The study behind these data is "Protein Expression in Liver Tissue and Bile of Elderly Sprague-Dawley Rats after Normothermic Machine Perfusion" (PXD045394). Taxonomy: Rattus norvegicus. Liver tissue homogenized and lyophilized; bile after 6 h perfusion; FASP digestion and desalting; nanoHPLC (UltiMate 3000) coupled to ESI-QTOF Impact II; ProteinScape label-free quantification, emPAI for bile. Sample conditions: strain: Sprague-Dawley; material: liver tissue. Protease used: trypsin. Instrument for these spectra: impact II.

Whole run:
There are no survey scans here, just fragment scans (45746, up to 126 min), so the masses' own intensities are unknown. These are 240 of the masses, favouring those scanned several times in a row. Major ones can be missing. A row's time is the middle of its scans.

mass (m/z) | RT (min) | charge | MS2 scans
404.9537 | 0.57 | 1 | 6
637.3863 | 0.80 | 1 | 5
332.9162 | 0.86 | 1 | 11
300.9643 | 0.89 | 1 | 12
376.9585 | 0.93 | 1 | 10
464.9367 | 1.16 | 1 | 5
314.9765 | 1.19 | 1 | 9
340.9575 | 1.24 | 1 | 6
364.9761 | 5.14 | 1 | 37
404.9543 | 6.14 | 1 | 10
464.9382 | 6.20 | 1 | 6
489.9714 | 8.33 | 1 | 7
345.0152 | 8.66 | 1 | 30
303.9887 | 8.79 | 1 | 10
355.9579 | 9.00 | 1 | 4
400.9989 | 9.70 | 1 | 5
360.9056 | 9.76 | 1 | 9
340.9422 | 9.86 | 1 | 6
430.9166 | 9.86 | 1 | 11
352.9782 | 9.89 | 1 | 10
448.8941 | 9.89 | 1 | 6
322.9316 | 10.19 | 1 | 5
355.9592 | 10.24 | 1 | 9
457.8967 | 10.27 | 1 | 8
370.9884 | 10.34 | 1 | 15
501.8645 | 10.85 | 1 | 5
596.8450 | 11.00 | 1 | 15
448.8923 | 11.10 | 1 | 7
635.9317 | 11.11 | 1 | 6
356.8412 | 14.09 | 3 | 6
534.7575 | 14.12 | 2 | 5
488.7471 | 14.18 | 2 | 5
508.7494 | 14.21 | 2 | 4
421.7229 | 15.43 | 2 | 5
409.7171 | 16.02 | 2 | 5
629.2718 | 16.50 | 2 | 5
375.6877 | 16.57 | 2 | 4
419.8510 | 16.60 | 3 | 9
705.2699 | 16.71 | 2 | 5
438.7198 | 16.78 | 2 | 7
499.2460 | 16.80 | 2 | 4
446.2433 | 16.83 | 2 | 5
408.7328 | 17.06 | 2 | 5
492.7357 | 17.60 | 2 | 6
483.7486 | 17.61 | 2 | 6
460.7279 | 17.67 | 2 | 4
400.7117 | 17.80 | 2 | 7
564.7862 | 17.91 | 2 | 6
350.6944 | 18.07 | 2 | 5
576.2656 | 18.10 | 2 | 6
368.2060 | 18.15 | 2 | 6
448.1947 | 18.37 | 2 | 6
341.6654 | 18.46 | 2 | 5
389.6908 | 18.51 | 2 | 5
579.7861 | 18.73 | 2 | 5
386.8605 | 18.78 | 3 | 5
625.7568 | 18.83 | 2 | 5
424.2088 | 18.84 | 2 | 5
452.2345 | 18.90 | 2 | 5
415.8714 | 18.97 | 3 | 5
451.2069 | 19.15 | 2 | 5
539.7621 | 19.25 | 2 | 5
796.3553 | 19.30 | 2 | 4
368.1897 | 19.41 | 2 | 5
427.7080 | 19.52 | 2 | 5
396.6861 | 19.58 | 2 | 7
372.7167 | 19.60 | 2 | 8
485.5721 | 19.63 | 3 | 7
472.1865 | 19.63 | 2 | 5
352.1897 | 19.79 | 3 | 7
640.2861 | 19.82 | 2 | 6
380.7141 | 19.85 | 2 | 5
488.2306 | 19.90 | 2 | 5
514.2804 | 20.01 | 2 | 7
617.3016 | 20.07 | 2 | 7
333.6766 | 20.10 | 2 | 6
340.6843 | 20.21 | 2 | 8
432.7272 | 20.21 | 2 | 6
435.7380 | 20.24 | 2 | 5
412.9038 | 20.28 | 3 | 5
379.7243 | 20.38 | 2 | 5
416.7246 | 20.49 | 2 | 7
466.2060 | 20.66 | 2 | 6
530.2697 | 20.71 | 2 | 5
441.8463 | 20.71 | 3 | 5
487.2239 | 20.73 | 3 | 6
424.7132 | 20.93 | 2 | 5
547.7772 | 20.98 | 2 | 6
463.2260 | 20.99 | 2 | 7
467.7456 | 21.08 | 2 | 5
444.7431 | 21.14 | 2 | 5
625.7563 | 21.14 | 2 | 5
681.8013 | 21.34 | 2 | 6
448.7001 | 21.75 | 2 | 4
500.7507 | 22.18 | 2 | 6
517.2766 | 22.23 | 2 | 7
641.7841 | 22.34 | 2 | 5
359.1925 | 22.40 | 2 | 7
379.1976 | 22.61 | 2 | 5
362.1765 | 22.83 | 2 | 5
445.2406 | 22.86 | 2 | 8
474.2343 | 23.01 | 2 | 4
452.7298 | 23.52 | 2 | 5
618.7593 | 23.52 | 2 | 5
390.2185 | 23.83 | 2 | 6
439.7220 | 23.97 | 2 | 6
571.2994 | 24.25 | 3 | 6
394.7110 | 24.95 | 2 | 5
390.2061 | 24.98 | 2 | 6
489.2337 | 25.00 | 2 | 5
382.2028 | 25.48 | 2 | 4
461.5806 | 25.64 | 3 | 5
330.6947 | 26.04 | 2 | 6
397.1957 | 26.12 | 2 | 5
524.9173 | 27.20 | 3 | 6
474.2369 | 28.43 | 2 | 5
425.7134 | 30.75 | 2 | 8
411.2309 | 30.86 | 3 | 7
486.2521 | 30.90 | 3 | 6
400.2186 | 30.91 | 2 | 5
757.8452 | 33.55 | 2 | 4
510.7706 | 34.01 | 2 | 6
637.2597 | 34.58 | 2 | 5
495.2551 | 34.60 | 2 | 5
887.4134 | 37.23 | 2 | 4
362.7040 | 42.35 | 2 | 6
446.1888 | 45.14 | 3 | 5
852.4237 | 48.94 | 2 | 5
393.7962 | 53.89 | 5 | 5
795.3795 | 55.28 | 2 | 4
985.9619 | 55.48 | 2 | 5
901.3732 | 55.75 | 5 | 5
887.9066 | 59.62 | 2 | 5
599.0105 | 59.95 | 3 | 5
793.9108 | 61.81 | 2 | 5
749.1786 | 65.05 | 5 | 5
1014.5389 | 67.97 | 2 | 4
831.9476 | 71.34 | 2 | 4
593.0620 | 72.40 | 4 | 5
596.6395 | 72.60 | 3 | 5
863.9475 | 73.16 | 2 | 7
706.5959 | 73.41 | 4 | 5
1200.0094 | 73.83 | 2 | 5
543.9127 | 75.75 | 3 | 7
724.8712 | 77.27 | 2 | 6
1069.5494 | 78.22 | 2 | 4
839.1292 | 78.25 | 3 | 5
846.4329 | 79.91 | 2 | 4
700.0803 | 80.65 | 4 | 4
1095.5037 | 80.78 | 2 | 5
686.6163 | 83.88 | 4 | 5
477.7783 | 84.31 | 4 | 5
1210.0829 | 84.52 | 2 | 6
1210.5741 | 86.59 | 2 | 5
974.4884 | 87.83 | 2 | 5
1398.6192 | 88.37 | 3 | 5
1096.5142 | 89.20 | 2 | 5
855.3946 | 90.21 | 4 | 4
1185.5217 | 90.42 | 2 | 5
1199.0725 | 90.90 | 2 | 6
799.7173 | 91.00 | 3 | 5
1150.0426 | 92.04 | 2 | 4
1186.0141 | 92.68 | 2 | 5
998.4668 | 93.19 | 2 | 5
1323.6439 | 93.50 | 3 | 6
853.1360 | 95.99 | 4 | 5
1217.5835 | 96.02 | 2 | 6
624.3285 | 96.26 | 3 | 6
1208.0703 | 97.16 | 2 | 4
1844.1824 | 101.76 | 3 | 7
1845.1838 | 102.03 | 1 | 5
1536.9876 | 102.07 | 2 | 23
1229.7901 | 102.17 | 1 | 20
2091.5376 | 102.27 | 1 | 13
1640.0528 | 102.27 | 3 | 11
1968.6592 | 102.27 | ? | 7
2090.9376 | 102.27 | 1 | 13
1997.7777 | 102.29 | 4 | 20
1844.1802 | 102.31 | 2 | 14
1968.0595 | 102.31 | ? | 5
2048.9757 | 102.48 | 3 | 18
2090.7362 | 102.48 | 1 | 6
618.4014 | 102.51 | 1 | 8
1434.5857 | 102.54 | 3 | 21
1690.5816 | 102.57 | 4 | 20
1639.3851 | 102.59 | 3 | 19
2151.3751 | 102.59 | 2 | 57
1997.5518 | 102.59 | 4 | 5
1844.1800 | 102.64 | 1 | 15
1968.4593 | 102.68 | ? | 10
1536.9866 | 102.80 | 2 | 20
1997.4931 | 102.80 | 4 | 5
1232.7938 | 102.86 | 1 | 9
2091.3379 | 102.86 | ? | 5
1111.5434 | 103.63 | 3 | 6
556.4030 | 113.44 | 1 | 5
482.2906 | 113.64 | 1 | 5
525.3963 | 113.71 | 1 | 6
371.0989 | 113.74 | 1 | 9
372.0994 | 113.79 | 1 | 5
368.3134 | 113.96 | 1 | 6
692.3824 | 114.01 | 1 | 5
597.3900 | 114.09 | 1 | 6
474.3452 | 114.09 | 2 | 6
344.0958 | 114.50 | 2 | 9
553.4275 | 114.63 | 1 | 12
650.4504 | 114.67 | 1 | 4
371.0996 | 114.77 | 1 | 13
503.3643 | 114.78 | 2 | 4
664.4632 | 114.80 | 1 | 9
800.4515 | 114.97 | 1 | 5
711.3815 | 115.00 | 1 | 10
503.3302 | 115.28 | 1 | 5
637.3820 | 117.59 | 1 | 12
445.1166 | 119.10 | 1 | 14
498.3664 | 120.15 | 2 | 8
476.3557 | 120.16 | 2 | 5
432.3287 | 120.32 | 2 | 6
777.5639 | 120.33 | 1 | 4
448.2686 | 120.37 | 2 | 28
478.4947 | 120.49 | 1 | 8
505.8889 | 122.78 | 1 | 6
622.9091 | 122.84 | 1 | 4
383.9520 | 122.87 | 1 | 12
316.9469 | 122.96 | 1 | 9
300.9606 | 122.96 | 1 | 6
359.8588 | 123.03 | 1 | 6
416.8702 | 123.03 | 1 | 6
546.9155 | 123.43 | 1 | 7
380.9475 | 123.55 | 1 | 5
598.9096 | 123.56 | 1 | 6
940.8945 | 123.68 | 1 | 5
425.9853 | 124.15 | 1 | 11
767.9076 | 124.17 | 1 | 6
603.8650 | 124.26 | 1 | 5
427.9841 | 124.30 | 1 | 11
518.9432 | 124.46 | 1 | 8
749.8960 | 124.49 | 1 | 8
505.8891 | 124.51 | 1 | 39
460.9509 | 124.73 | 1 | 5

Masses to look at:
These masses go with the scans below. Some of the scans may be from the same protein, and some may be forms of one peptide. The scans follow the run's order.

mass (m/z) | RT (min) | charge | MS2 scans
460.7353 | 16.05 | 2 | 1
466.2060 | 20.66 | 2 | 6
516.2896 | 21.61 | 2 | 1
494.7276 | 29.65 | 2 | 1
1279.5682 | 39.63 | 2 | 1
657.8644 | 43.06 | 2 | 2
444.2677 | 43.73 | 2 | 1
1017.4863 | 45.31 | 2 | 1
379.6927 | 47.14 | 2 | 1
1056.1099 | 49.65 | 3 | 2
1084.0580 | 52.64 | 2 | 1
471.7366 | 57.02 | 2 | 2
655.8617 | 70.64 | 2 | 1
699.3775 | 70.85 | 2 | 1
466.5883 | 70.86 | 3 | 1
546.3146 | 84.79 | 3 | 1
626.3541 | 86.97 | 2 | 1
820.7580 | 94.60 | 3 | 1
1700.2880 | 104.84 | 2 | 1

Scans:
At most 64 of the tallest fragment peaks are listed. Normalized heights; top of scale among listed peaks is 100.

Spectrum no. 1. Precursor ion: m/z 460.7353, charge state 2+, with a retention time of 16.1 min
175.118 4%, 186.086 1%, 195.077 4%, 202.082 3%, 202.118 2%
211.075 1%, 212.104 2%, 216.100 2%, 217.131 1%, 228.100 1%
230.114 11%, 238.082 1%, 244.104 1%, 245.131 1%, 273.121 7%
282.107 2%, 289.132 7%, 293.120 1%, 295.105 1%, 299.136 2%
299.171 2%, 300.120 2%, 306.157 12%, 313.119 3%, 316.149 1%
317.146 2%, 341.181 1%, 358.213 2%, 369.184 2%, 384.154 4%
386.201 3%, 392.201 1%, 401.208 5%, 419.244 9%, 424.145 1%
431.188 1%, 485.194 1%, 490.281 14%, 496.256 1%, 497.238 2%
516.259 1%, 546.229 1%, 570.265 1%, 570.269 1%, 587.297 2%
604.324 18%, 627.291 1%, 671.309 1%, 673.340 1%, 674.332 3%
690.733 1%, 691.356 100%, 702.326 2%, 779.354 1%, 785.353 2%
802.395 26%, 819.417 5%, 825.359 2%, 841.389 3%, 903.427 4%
Assignment: not identified

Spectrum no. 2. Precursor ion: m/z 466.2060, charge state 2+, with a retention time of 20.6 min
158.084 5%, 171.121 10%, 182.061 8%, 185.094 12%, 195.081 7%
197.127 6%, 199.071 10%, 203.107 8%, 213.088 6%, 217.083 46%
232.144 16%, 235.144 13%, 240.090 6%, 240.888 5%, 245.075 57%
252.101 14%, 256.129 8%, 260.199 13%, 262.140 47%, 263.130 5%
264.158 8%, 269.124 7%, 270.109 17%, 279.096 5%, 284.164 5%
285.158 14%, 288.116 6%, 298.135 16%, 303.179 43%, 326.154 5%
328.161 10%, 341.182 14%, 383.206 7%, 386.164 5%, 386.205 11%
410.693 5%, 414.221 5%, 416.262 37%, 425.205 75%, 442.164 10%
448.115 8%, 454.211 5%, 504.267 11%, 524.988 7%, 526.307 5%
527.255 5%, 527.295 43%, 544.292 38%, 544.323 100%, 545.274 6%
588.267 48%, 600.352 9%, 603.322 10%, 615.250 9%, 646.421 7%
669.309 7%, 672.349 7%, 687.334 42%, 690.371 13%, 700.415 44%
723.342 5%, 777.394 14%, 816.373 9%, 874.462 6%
Assignment: DEVYYDK [confident]
Interpreted peaks:
ion	m/z
a2	217.08
b2	245.08
y2	262.14
y3	425.21
int(YYD)	442.16
y4	588.27
y5	687.33
y6	816.37

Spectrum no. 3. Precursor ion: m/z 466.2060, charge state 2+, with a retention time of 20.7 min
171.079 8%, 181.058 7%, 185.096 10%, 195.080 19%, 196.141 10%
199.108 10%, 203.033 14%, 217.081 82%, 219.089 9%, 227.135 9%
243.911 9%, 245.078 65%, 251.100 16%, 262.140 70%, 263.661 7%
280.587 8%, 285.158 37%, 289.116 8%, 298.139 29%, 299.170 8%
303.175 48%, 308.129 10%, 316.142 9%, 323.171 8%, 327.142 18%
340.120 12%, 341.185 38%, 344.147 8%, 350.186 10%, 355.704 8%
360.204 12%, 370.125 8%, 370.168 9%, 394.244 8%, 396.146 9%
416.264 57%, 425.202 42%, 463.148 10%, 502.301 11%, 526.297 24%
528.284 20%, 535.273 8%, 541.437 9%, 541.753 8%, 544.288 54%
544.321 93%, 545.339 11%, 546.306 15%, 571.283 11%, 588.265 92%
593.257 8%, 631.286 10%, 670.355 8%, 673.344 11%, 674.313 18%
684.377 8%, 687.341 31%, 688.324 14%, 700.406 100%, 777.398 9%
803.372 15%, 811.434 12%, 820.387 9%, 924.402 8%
Same precursor as scan 2 and at about the same time. Shared peaks include scan 2's b2, y2, y3, y4 and y5.
Assignment: DEVYYDK [fairly confident]
Interpreted peaks:
ion	m/z
a2	217.08
b2	245.08
y2	262.14
b3	344.15
y3	425.20
y4	588.27
y5	687.34

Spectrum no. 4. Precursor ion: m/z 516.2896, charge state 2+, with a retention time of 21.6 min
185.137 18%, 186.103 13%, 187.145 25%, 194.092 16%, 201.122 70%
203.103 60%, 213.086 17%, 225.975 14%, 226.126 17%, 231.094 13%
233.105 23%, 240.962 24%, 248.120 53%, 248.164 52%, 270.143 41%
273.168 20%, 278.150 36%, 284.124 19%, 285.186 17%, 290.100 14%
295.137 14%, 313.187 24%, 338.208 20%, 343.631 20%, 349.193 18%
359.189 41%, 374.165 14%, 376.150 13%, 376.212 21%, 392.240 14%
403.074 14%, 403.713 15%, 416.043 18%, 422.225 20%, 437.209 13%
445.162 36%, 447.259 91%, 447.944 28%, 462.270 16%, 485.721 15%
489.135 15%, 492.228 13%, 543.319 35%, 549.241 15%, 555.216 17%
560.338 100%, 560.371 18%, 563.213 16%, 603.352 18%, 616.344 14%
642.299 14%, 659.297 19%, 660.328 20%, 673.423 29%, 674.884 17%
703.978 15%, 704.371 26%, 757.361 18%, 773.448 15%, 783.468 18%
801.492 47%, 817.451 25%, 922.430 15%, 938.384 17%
Assignment: TEQLIAQTK [confident]
Interpreted peaks:
ion	m/z
a2	203.10
b2-H2O	213.09
b2	231.09
y2	248.16
int(IAQ)	313.19
y3-NH3	359.19
y3	376.21
y7-H2O 2+	392.24
y4	447.26
y5-NH3	543.32
y5	560.34
y6	673.42
y7-H2O	783.47
y7	801.49

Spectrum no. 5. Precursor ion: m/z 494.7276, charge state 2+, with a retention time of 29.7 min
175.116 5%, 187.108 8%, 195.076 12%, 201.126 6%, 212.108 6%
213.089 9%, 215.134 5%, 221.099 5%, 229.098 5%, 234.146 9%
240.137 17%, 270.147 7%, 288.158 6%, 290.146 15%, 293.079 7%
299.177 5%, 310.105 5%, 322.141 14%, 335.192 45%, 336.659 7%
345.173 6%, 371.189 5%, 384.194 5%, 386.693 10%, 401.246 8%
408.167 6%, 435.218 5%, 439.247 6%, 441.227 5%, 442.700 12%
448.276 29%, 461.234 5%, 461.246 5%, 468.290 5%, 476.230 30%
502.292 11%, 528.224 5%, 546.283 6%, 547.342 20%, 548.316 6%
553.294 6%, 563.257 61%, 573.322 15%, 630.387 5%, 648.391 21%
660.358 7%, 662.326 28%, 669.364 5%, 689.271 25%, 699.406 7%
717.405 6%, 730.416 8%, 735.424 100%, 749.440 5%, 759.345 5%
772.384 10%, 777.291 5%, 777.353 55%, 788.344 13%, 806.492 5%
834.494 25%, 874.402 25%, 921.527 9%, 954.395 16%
Assignment: NPDVSWDR [confident]
Interpreted peaks:
ion	m/z
y1	175.12
b2-NH3	195.08
y2	290.15
b3-NH3	310.11
y3	476.23
y4	563.26
y5	662.33
y6-H2O	759.35
y6	777.35
y7	874.40

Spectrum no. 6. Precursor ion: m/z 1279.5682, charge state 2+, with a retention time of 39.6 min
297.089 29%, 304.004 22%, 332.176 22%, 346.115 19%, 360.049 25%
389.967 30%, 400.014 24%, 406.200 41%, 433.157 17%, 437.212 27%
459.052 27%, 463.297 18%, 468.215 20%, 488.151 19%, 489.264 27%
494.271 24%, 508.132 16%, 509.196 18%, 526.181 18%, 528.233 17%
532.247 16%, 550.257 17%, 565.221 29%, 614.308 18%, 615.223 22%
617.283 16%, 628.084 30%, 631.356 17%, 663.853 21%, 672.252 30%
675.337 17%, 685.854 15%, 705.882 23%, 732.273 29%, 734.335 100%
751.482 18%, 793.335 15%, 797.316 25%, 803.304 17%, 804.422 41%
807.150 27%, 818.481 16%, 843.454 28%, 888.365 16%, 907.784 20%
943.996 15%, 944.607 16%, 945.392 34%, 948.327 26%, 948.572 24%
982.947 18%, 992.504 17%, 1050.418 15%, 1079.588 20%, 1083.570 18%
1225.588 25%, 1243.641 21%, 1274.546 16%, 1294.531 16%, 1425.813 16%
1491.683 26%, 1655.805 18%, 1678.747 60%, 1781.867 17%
Assignment: SSSEESATTTSPESISGSVPSSGSSGR [tentative]
Interpreted peaks:
ion	m/z
y4	406.20
y6-H2O	532.25
y6	550.26
y8	734.34
b11-H2O	1050.42
b13	1294.53

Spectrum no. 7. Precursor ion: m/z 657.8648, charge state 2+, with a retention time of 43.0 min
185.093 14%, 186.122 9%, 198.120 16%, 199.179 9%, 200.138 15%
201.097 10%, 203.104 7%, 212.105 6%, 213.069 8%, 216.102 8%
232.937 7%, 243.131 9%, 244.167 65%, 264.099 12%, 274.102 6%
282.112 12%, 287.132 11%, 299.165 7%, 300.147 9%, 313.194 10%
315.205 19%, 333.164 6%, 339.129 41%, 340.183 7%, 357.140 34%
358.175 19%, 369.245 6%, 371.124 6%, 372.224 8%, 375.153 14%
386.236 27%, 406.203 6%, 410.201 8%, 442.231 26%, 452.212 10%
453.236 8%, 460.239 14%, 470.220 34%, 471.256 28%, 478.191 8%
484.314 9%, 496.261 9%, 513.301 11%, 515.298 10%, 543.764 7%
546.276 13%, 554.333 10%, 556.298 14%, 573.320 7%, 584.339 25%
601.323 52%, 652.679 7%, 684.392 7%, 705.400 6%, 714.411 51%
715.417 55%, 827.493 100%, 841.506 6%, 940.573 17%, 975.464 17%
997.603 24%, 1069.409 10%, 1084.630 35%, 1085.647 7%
Assignment: ETSGIILSQAAPK [confident]
Interpreted peaks:
ion	m/z
a2	203.10
y2	244.17
y3	315.21
b4-H2O	357.14
int(SQAA)	358.18
b4	375.15
y4	386.24
b5-H2O	470.22
y12-H2O 2+	584.34
b6	601.32
b7	714.41
y8	827.49
y9	940.57
y10	997.60
y11	1084.63

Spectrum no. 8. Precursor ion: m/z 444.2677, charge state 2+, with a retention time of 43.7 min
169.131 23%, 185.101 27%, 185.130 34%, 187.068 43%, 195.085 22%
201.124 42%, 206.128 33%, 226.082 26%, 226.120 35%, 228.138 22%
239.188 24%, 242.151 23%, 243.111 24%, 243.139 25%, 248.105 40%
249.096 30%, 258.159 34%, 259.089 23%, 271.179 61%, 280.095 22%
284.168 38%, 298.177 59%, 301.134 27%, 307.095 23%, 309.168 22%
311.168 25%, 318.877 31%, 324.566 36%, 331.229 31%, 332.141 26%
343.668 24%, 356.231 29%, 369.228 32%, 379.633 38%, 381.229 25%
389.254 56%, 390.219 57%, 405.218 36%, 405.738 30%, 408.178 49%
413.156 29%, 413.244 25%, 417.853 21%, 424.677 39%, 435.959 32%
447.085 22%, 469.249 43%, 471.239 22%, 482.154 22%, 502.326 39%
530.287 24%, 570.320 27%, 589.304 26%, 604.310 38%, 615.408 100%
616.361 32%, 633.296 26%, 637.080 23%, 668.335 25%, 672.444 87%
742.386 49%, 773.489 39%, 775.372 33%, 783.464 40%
Assignment: NTGLLTLR [confident]
Interpreted peaks:
ion	m/z
y2-NH3	271.18
y3	389.25
y4	502.33
y5	615.41
y6	672.44
y7	773.49

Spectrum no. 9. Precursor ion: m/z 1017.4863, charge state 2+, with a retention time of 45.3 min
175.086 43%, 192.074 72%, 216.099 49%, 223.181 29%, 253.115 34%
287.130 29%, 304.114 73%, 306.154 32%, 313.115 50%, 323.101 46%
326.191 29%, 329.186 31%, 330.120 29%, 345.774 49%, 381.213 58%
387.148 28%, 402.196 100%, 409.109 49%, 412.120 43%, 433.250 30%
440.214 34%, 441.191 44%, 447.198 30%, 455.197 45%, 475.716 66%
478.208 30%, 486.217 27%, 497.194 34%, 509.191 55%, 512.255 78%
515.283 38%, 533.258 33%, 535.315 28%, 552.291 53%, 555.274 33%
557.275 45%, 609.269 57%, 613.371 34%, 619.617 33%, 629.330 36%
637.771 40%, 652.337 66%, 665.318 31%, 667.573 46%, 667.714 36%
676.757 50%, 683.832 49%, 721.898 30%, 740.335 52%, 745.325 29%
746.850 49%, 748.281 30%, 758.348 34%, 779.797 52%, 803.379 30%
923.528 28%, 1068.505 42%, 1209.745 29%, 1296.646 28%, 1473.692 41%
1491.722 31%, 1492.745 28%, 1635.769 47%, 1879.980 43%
Assignment: VDQSLHTNATLDAASEYAK [tentative]
Interpreted peaks:
ion	m/z
y3	381.21
b13 2+	683.83
y10	1068.51
y14-H2O	1473.69
y14	1491.72
b16-H2O	1635.77

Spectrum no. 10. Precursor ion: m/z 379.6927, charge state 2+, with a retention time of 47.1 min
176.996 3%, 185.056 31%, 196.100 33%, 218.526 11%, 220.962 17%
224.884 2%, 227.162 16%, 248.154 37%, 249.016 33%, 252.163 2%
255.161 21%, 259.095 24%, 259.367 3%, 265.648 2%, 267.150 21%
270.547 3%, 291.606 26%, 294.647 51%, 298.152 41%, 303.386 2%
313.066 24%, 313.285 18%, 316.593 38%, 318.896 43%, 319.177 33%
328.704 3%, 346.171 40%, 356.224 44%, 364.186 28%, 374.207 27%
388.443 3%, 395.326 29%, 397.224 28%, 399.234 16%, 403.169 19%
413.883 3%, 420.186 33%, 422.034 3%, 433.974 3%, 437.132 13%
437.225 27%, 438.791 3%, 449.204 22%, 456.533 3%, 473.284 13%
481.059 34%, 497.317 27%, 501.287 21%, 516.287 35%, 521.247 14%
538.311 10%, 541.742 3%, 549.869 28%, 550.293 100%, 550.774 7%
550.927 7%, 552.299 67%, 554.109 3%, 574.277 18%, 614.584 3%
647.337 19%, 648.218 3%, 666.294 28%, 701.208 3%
Assignment: no reliable match

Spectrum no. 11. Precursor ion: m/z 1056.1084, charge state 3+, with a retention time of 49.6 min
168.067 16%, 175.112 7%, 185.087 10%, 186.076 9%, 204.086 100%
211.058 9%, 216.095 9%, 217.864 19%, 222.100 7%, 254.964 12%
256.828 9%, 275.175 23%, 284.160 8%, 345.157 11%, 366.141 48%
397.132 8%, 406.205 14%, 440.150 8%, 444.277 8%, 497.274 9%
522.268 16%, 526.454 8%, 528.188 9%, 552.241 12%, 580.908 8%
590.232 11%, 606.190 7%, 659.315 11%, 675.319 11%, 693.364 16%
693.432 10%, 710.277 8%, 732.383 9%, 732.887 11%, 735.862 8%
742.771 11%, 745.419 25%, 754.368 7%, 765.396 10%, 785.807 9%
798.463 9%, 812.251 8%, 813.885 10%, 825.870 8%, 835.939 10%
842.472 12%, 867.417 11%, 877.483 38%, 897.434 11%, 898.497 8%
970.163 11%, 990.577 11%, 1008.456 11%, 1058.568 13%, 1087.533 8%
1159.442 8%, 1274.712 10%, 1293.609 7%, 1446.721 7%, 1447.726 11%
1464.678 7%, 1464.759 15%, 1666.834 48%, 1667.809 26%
Assignment: QSNGSIAIISSMAGK plus an N-glycan near 1703 Da; its composition is open [fairly confident]
Interpreted peaks:
ion	m/z
ox HexNAc-2H2O	168.07
ox HexNAc-H2O	186.08
ox HexNAc	204.09
b2	216.10
y3	275.18
ox HexHexNAc	366.14
y4	406.21
ox Hex2HexNAc	528.19
y7	693.36
Y0 2+	732.38
Y0 2+ isotope	732.89
b8-NH3	754.37
y9	877.48
y10	990.58
b11	1058.57
Y1	1666.83

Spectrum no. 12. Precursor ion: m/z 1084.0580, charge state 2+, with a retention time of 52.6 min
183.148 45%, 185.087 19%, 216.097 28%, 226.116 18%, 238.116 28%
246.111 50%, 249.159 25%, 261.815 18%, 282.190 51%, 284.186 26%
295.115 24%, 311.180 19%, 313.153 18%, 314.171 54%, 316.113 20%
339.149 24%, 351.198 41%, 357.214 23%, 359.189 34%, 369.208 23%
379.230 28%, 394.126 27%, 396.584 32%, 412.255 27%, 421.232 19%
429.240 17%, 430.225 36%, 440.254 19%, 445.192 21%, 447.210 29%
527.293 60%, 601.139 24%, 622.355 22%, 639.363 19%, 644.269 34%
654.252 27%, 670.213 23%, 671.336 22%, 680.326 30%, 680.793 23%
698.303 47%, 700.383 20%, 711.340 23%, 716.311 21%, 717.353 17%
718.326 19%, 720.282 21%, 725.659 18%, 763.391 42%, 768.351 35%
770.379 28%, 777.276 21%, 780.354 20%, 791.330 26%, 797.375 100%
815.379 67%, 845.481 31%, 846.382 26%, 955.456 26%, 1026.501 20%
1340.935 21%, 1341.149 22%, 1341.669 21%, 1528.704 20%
Assignment: TVGTPIASVPGSTNTGTVPGPEK [tentative]
Interpreted peaks:
ion	m/z
b4	359.19
y4	430.23
b7-H2O	622.36
y14 2+	671.34
y14	1341.67

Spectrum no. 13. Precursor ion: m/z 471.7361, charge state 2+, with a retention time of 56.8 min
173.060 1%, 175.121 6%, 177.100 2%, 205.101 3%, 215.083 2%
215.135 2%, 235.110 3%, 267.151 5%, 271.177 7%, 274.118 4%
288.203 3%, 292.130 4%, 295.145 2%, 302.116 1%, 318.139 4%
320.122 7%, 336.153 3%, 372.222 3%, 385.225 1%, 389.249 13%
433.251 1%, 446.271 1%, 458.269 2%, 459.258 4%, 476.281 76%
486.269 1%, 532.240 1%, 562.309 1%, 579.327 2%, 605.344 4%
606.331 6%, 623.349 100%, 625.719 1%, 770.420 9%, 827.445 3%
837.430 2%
Assignment: DGFFSTIR [confident]
Interpreted peaks:
ion	m/z
y1	175.12
int(FF-CO)	267.15
y2-NH3	271.18
y2	288.20
a3	292.13
int(FF)	295.15
b3-H2O	302.12
b3	320.12
int(FST)	336.15
y3-NH3	372.22
y3	389.25
y4-H2O	458.27
y4-NH3	459.26
y4	476.28
y5-H2O	605.34
y5-NH3	606.33
y5	623.35
y6	770.42
y7	827.45

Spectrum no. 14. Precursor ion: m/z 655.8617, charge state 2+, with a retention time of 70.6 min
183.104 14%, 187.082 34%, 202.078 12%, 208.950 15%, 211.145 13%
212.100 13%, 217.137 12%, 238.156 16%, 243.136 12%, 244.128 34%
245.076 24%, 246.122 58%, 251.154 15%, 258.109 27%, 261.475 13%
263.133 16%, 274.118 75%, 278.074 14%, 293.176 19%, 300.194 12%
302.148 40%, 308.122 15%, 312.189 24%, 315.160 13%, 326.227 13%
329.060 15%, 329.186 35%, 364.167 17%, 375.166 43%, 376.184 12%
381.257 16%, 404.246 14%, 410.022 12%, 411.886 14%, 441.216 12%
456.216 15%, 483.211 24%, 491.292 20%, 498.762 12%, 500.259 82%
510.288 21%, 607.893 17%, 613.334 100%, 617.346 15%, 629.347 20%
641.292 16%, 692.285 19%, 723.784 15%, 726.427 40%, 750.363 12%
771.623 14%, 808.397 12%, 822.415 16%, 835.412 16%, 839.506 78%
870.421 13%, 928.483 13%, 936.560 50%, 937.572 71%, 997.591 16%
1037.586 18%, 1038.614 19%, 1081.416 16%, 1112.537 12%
Assignment: SWTPLLLGNPGR [confident]
Interpreted peaks:
ion	m/z
a2	246.12
b2	274.12
int(TPL)	312.19
b3	375.17
y5	500.26
y6	613.33
y7	726.43
y8	839.51
y9	936.56

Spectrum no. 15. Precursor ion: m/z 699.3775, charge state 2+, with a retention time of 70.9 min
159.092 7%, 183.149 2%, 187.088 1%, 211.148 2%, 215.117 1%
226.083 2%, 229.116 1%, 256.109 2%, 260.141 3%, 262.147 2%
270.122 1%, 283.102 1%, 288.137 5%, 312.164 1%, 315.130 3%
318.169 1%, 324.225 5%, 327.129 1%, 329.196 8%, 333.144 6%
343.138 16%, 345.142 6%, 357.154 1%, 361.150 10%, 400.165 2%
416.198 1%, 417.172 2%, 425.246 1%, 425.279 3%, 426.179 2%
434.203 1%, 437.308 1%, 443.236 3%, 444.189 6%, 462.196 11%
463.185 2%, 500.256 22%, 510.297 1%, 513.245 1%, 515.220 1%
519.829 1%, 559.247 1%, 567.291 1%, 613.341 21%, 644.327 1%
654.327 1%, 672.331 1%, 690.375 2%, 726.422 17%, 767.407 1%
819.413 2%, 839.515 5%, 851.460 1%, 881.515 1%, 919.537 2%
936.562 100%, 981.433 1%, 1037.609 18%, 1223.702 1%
Against scan 14, the neutral mass is about 87.03 Da heavier. The peaks in common include scan 14's y5, y6, y7, y8 and y9. Moved by the same mass: that scan's b2 to 361.15 (b3 here), b3 to 462.20 (b4 here).
Assignment: SSWTPLLLGNPGR [confident]
Interpreted peaks:
ion	m/z
imm W	159.09
y2-NH3	215.12
int(WT-CO)	260.14
int(WT-H2O)	270.12
int(WT)	288.14
y3-NH3	312.16
int(PLL)	324.23
y3	329.20
b3-H2O	343.14
b3	361.15
int(TPLL)	425.28
a4	434.20
int(PLLL)	437.31
y4	443.24
b4-H2O	444.19
b4	462.20
y5	500.26
y10-H2O 2+	510.30
b5	559.25
y6	613.34
b6-H2O	654.33
b6	672.33
parent-H2O 2+	690.38
y7	726.42
b7-H2O	767.41
y8	839.52
y9-NH3	919.54
y9	936.56
y10	1037.61
y11	1223.70

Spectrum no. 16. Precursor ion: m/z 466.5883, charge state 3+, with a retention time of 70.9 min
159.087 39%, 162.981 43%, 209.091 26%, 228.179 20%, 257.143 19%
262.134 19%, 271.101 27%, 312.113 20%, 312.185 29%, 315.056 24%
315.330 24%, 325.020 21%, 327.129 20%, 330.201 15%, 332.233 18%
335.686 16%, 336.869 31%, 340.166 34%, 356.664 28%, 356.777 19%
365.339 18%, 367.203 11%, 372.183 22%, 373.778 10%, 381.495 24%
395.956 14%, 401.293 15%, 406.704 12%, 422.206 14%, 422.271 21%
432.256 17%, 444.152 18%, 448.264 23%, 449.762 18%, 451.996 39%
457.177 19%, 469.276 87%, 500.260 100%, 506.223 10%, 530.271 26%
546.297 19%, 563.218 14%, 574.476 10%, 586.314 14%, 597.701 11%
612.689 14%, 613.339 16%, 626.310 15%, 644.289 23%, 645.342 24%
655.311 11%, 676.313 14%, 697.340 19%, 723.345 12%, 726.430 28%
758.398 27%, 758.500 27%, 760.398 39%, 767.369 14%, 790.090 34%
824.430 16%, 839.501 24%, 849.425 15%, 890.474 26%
Same neutral mass as scan 15, at another charge and at about the same time. Shared peaks include that scan's y5, y6, y7 and y8.
Assignment: SSWTPLLLGNPGR [fairly confident]
Interpreted peaks:
ion	m/z
y5	500.26
y6	613.34
y7	726.43
y8	839.50

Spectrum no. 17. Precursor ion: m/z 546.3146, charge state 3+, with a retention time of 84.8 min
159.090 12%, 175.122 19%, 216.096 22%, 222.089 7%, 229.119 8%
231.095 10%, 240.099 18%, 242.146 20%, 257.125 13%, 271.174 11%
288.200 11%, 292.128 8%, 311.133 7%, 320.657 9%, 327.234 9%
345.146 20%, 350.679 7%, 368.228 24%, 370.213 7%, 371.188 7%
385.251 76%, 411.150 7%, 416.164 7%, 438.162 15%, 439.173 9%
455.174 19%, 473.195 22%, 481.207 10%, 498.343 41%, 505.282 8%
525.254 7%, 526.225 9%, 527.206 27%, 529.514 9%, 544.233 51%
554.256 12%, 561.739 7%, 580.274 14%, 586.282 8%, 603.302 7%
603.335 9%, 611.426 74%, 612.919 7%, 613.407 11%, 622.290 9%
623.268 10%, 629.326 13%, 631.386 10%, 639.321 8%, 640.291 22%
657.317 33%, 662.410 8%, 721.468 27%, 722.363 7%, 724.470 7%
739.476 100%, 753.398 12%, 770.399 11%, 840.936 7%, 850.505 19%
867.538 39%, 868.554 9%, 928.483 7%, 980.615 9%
Assignment: QENTAILQQLLPLR [confident]
Interpreted peaks:
ion	m/z
y1	175.12
int(NT)	216.10
b2-H2O	240.10
int(LQ)	242.15
int(QQ)	257.13
y2-NH3	271.17
y2	288.20
y3-NH3	368.23
y3	385.25
b4	473.20
y4	498.34
b5-H2O	526.23
b5-NH3	527.21
b5	544.23
y5	611.43
a6	629.33
b6-H2O	639.32
b6-NH3	640.29
b6	657.32
y6	739.48
b7	770.40
y7-NH3	850.51
y7	867.54
y8	980.62

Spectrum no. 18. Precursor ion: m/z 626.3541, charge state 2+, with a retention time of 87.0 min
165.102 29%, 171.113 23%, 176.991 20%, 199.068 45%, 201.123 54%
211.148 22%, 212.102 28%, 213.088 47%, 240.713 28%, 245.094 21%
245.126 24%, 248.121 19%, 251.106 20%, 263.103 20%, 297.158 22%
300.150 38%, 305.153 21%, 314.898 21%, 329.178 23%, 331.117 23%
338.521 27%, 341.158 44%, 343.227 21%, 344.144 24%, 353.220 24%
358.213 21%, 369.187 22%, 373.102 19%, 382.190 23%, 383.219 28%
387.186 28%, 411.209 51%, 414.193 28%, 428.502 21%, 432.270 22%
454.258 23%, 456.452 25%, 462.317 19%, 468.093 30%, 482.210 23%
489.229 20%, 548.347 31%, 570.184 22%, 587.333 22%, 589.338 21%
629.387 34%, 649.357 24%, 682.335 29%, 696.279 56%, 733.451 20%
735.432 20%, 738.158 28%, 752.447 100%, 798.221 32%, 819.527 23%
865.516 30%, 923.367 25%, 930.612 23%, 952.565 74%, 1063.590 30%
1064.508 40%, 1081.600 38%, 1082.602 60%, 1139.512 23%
Assignment: AVESLGFILFR [confident]
Interpreted peaks:
ion	m/z
b2	171.11
b3	300.15
b4	387.19
y4	548.35
y6-NH3	735.43
y6	752.45
y7	865.52
y8	952.57
y9-H2O	1063.59
y9	1081.60

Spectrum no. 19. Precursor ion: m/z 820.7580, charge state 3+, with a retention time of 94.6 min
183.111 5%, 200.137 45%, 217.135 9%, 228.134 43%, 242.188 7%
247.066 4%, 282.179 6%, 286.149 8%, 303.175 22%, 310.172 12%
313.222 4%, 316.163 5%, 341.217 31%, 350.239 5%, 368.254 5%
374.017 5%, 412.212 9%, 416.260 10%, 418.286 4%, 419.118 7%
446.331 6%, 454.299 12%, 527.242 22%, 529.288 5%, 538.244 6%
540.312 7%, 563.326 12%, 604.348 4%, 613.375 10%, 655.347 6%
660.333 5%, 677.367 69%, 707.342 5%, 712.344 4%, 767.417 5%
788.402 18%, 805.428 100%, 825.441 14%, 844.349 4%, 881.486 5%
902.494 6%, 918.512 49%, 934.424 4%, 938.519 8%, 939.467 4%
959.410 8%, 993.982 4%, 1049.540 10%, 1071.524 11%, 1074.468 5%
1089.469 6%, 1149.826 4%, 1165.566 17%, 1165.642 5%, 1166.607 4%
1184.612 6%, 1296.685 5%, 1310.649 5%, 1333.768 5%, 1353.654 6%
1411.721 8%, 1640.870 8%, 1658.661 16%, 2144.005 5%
Assignment: NLILKPGGSLDGMDMLQNFLQR [confident]
Interpreted peaks:
ion	m/z
a2	200.14
b2	228.13
y2-NH3	286.15
y2	303.18
a3	313.22
b3	341.22
y3	416.26
int(DGMD)	419.12
b4	454.30
int(PGGSLD)	527.24
y4	563.33
y5-NH3	660.33
y5	677.37
y6-NH3	788.40
y6	805.43
y7	918.51
y8	1049.54
b12	1165.64
b13	1296.69
b14	1411.72

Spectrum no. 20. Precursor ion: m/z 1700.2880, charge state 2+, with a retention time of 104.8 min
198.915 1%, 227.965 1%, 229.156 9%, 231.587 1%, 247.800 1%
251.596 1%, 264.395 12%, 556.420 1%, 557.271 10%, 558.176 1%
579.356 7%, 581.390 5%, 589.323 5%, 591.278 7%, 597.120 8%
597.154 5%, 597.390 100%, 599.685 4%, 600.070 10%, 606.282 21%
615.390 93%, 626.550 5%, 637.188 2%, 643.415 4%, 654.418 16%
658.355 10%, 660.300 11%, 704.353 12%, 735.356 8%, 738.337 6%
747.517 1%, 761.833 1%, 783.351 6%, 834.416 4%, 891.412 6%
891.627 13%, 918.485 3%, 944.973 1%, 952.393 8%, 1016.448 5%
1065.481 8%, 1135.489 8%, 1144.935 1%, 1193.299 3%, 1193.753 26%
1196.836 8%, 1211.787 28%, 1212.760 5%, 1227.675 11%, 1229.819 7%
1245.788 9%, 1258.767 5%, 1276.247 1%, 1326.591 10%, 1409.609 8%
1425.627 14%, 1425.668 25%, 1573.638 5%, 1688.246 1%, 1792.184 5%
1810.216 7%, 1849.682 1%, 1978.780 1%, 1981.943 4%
Assignment: FSGTNVETDFVEVPSQMLENWVWDVDSLR [tentative]
Interpreted peaks:
ion	m/z
y5	589.32
b6	606.28
y6	704.35
b12	1326.59
b13	1425.67
b18	1981.94

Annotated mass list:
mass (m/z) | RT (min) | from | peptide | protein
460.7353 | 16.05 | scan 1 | unknown | -
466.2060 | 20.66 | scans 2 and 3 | DEVYYDK | Hsd11b1
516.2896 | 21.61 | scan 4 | TEQLIAQTK | Nln
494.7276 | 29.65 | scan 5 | NPDVSWDR | Ndufa4
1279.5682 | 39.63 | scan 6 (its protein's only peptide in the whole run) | SSSEESATTTSPESISGSVPSSGSSGR (uncertain) | Rad23a, if the peptide is right (rests on one peptide)
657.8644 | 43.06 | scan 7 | ETSGIILSQAAPK | Hsd11b1
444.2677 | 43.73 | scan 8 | NTGLLTLR | Nln
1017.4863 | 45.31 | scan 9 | VDQSLHTNATLDAASEYAK (uncertain) | Nln, if the peptide is right
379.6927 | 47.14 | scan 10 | unknown | -
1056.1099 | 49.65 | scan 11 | QSNGSIAIISSMAGK, glycosylated (about 1703 Da of glycan, composition uncertain) | Hsd11b1
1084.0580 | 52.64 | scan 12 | TVGTPIASVPGSTNTGTVPGPEK (uncertain) | Psmd1, if the peptide is right
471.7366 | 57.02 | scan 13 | DGFFSTIR | Hsd11b1
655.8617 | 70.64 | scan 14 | SWTPLLLGNPGR | Hsd11b1
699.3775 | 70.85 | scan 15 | SSWTPLLLGNPGR | Hsd11b1
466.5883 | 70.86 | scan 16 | SSWTPLLLGNPGR | Hsd11b1
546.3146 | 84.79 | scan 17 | QENTAILQQLLPLR | Nln
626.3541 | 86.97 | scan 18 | AVESLGFILFR | Psmd1
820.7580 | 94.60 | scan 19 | NLILKPGGSLDGMDMLQNFLQR | Nln
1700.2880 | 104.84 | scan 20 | FSGTNVETDFVEVPSQMLENWVWDVDSLR (uncertain) | Nln, if the peptide is right

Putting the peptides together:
- Scans 2, 3, 7, 11, 13, 14, 15 and 16: 6 peptides of 11-beta-hydroxysteroid dehydrogenase 1 (Hsd11b1, P16232). These scans cover residues 156-170, 187-194, 222-234 and 250-269 of its 288 residues.
- Scans 4, 8, 17 and 19: 4 peptides of Neurolysin, mitochondrial (Nln, P42676). These scans cover residues 61-69, 274-287, 570-577 and 667-688 of its 704 residues. Scans 9 and 20 may belong here too.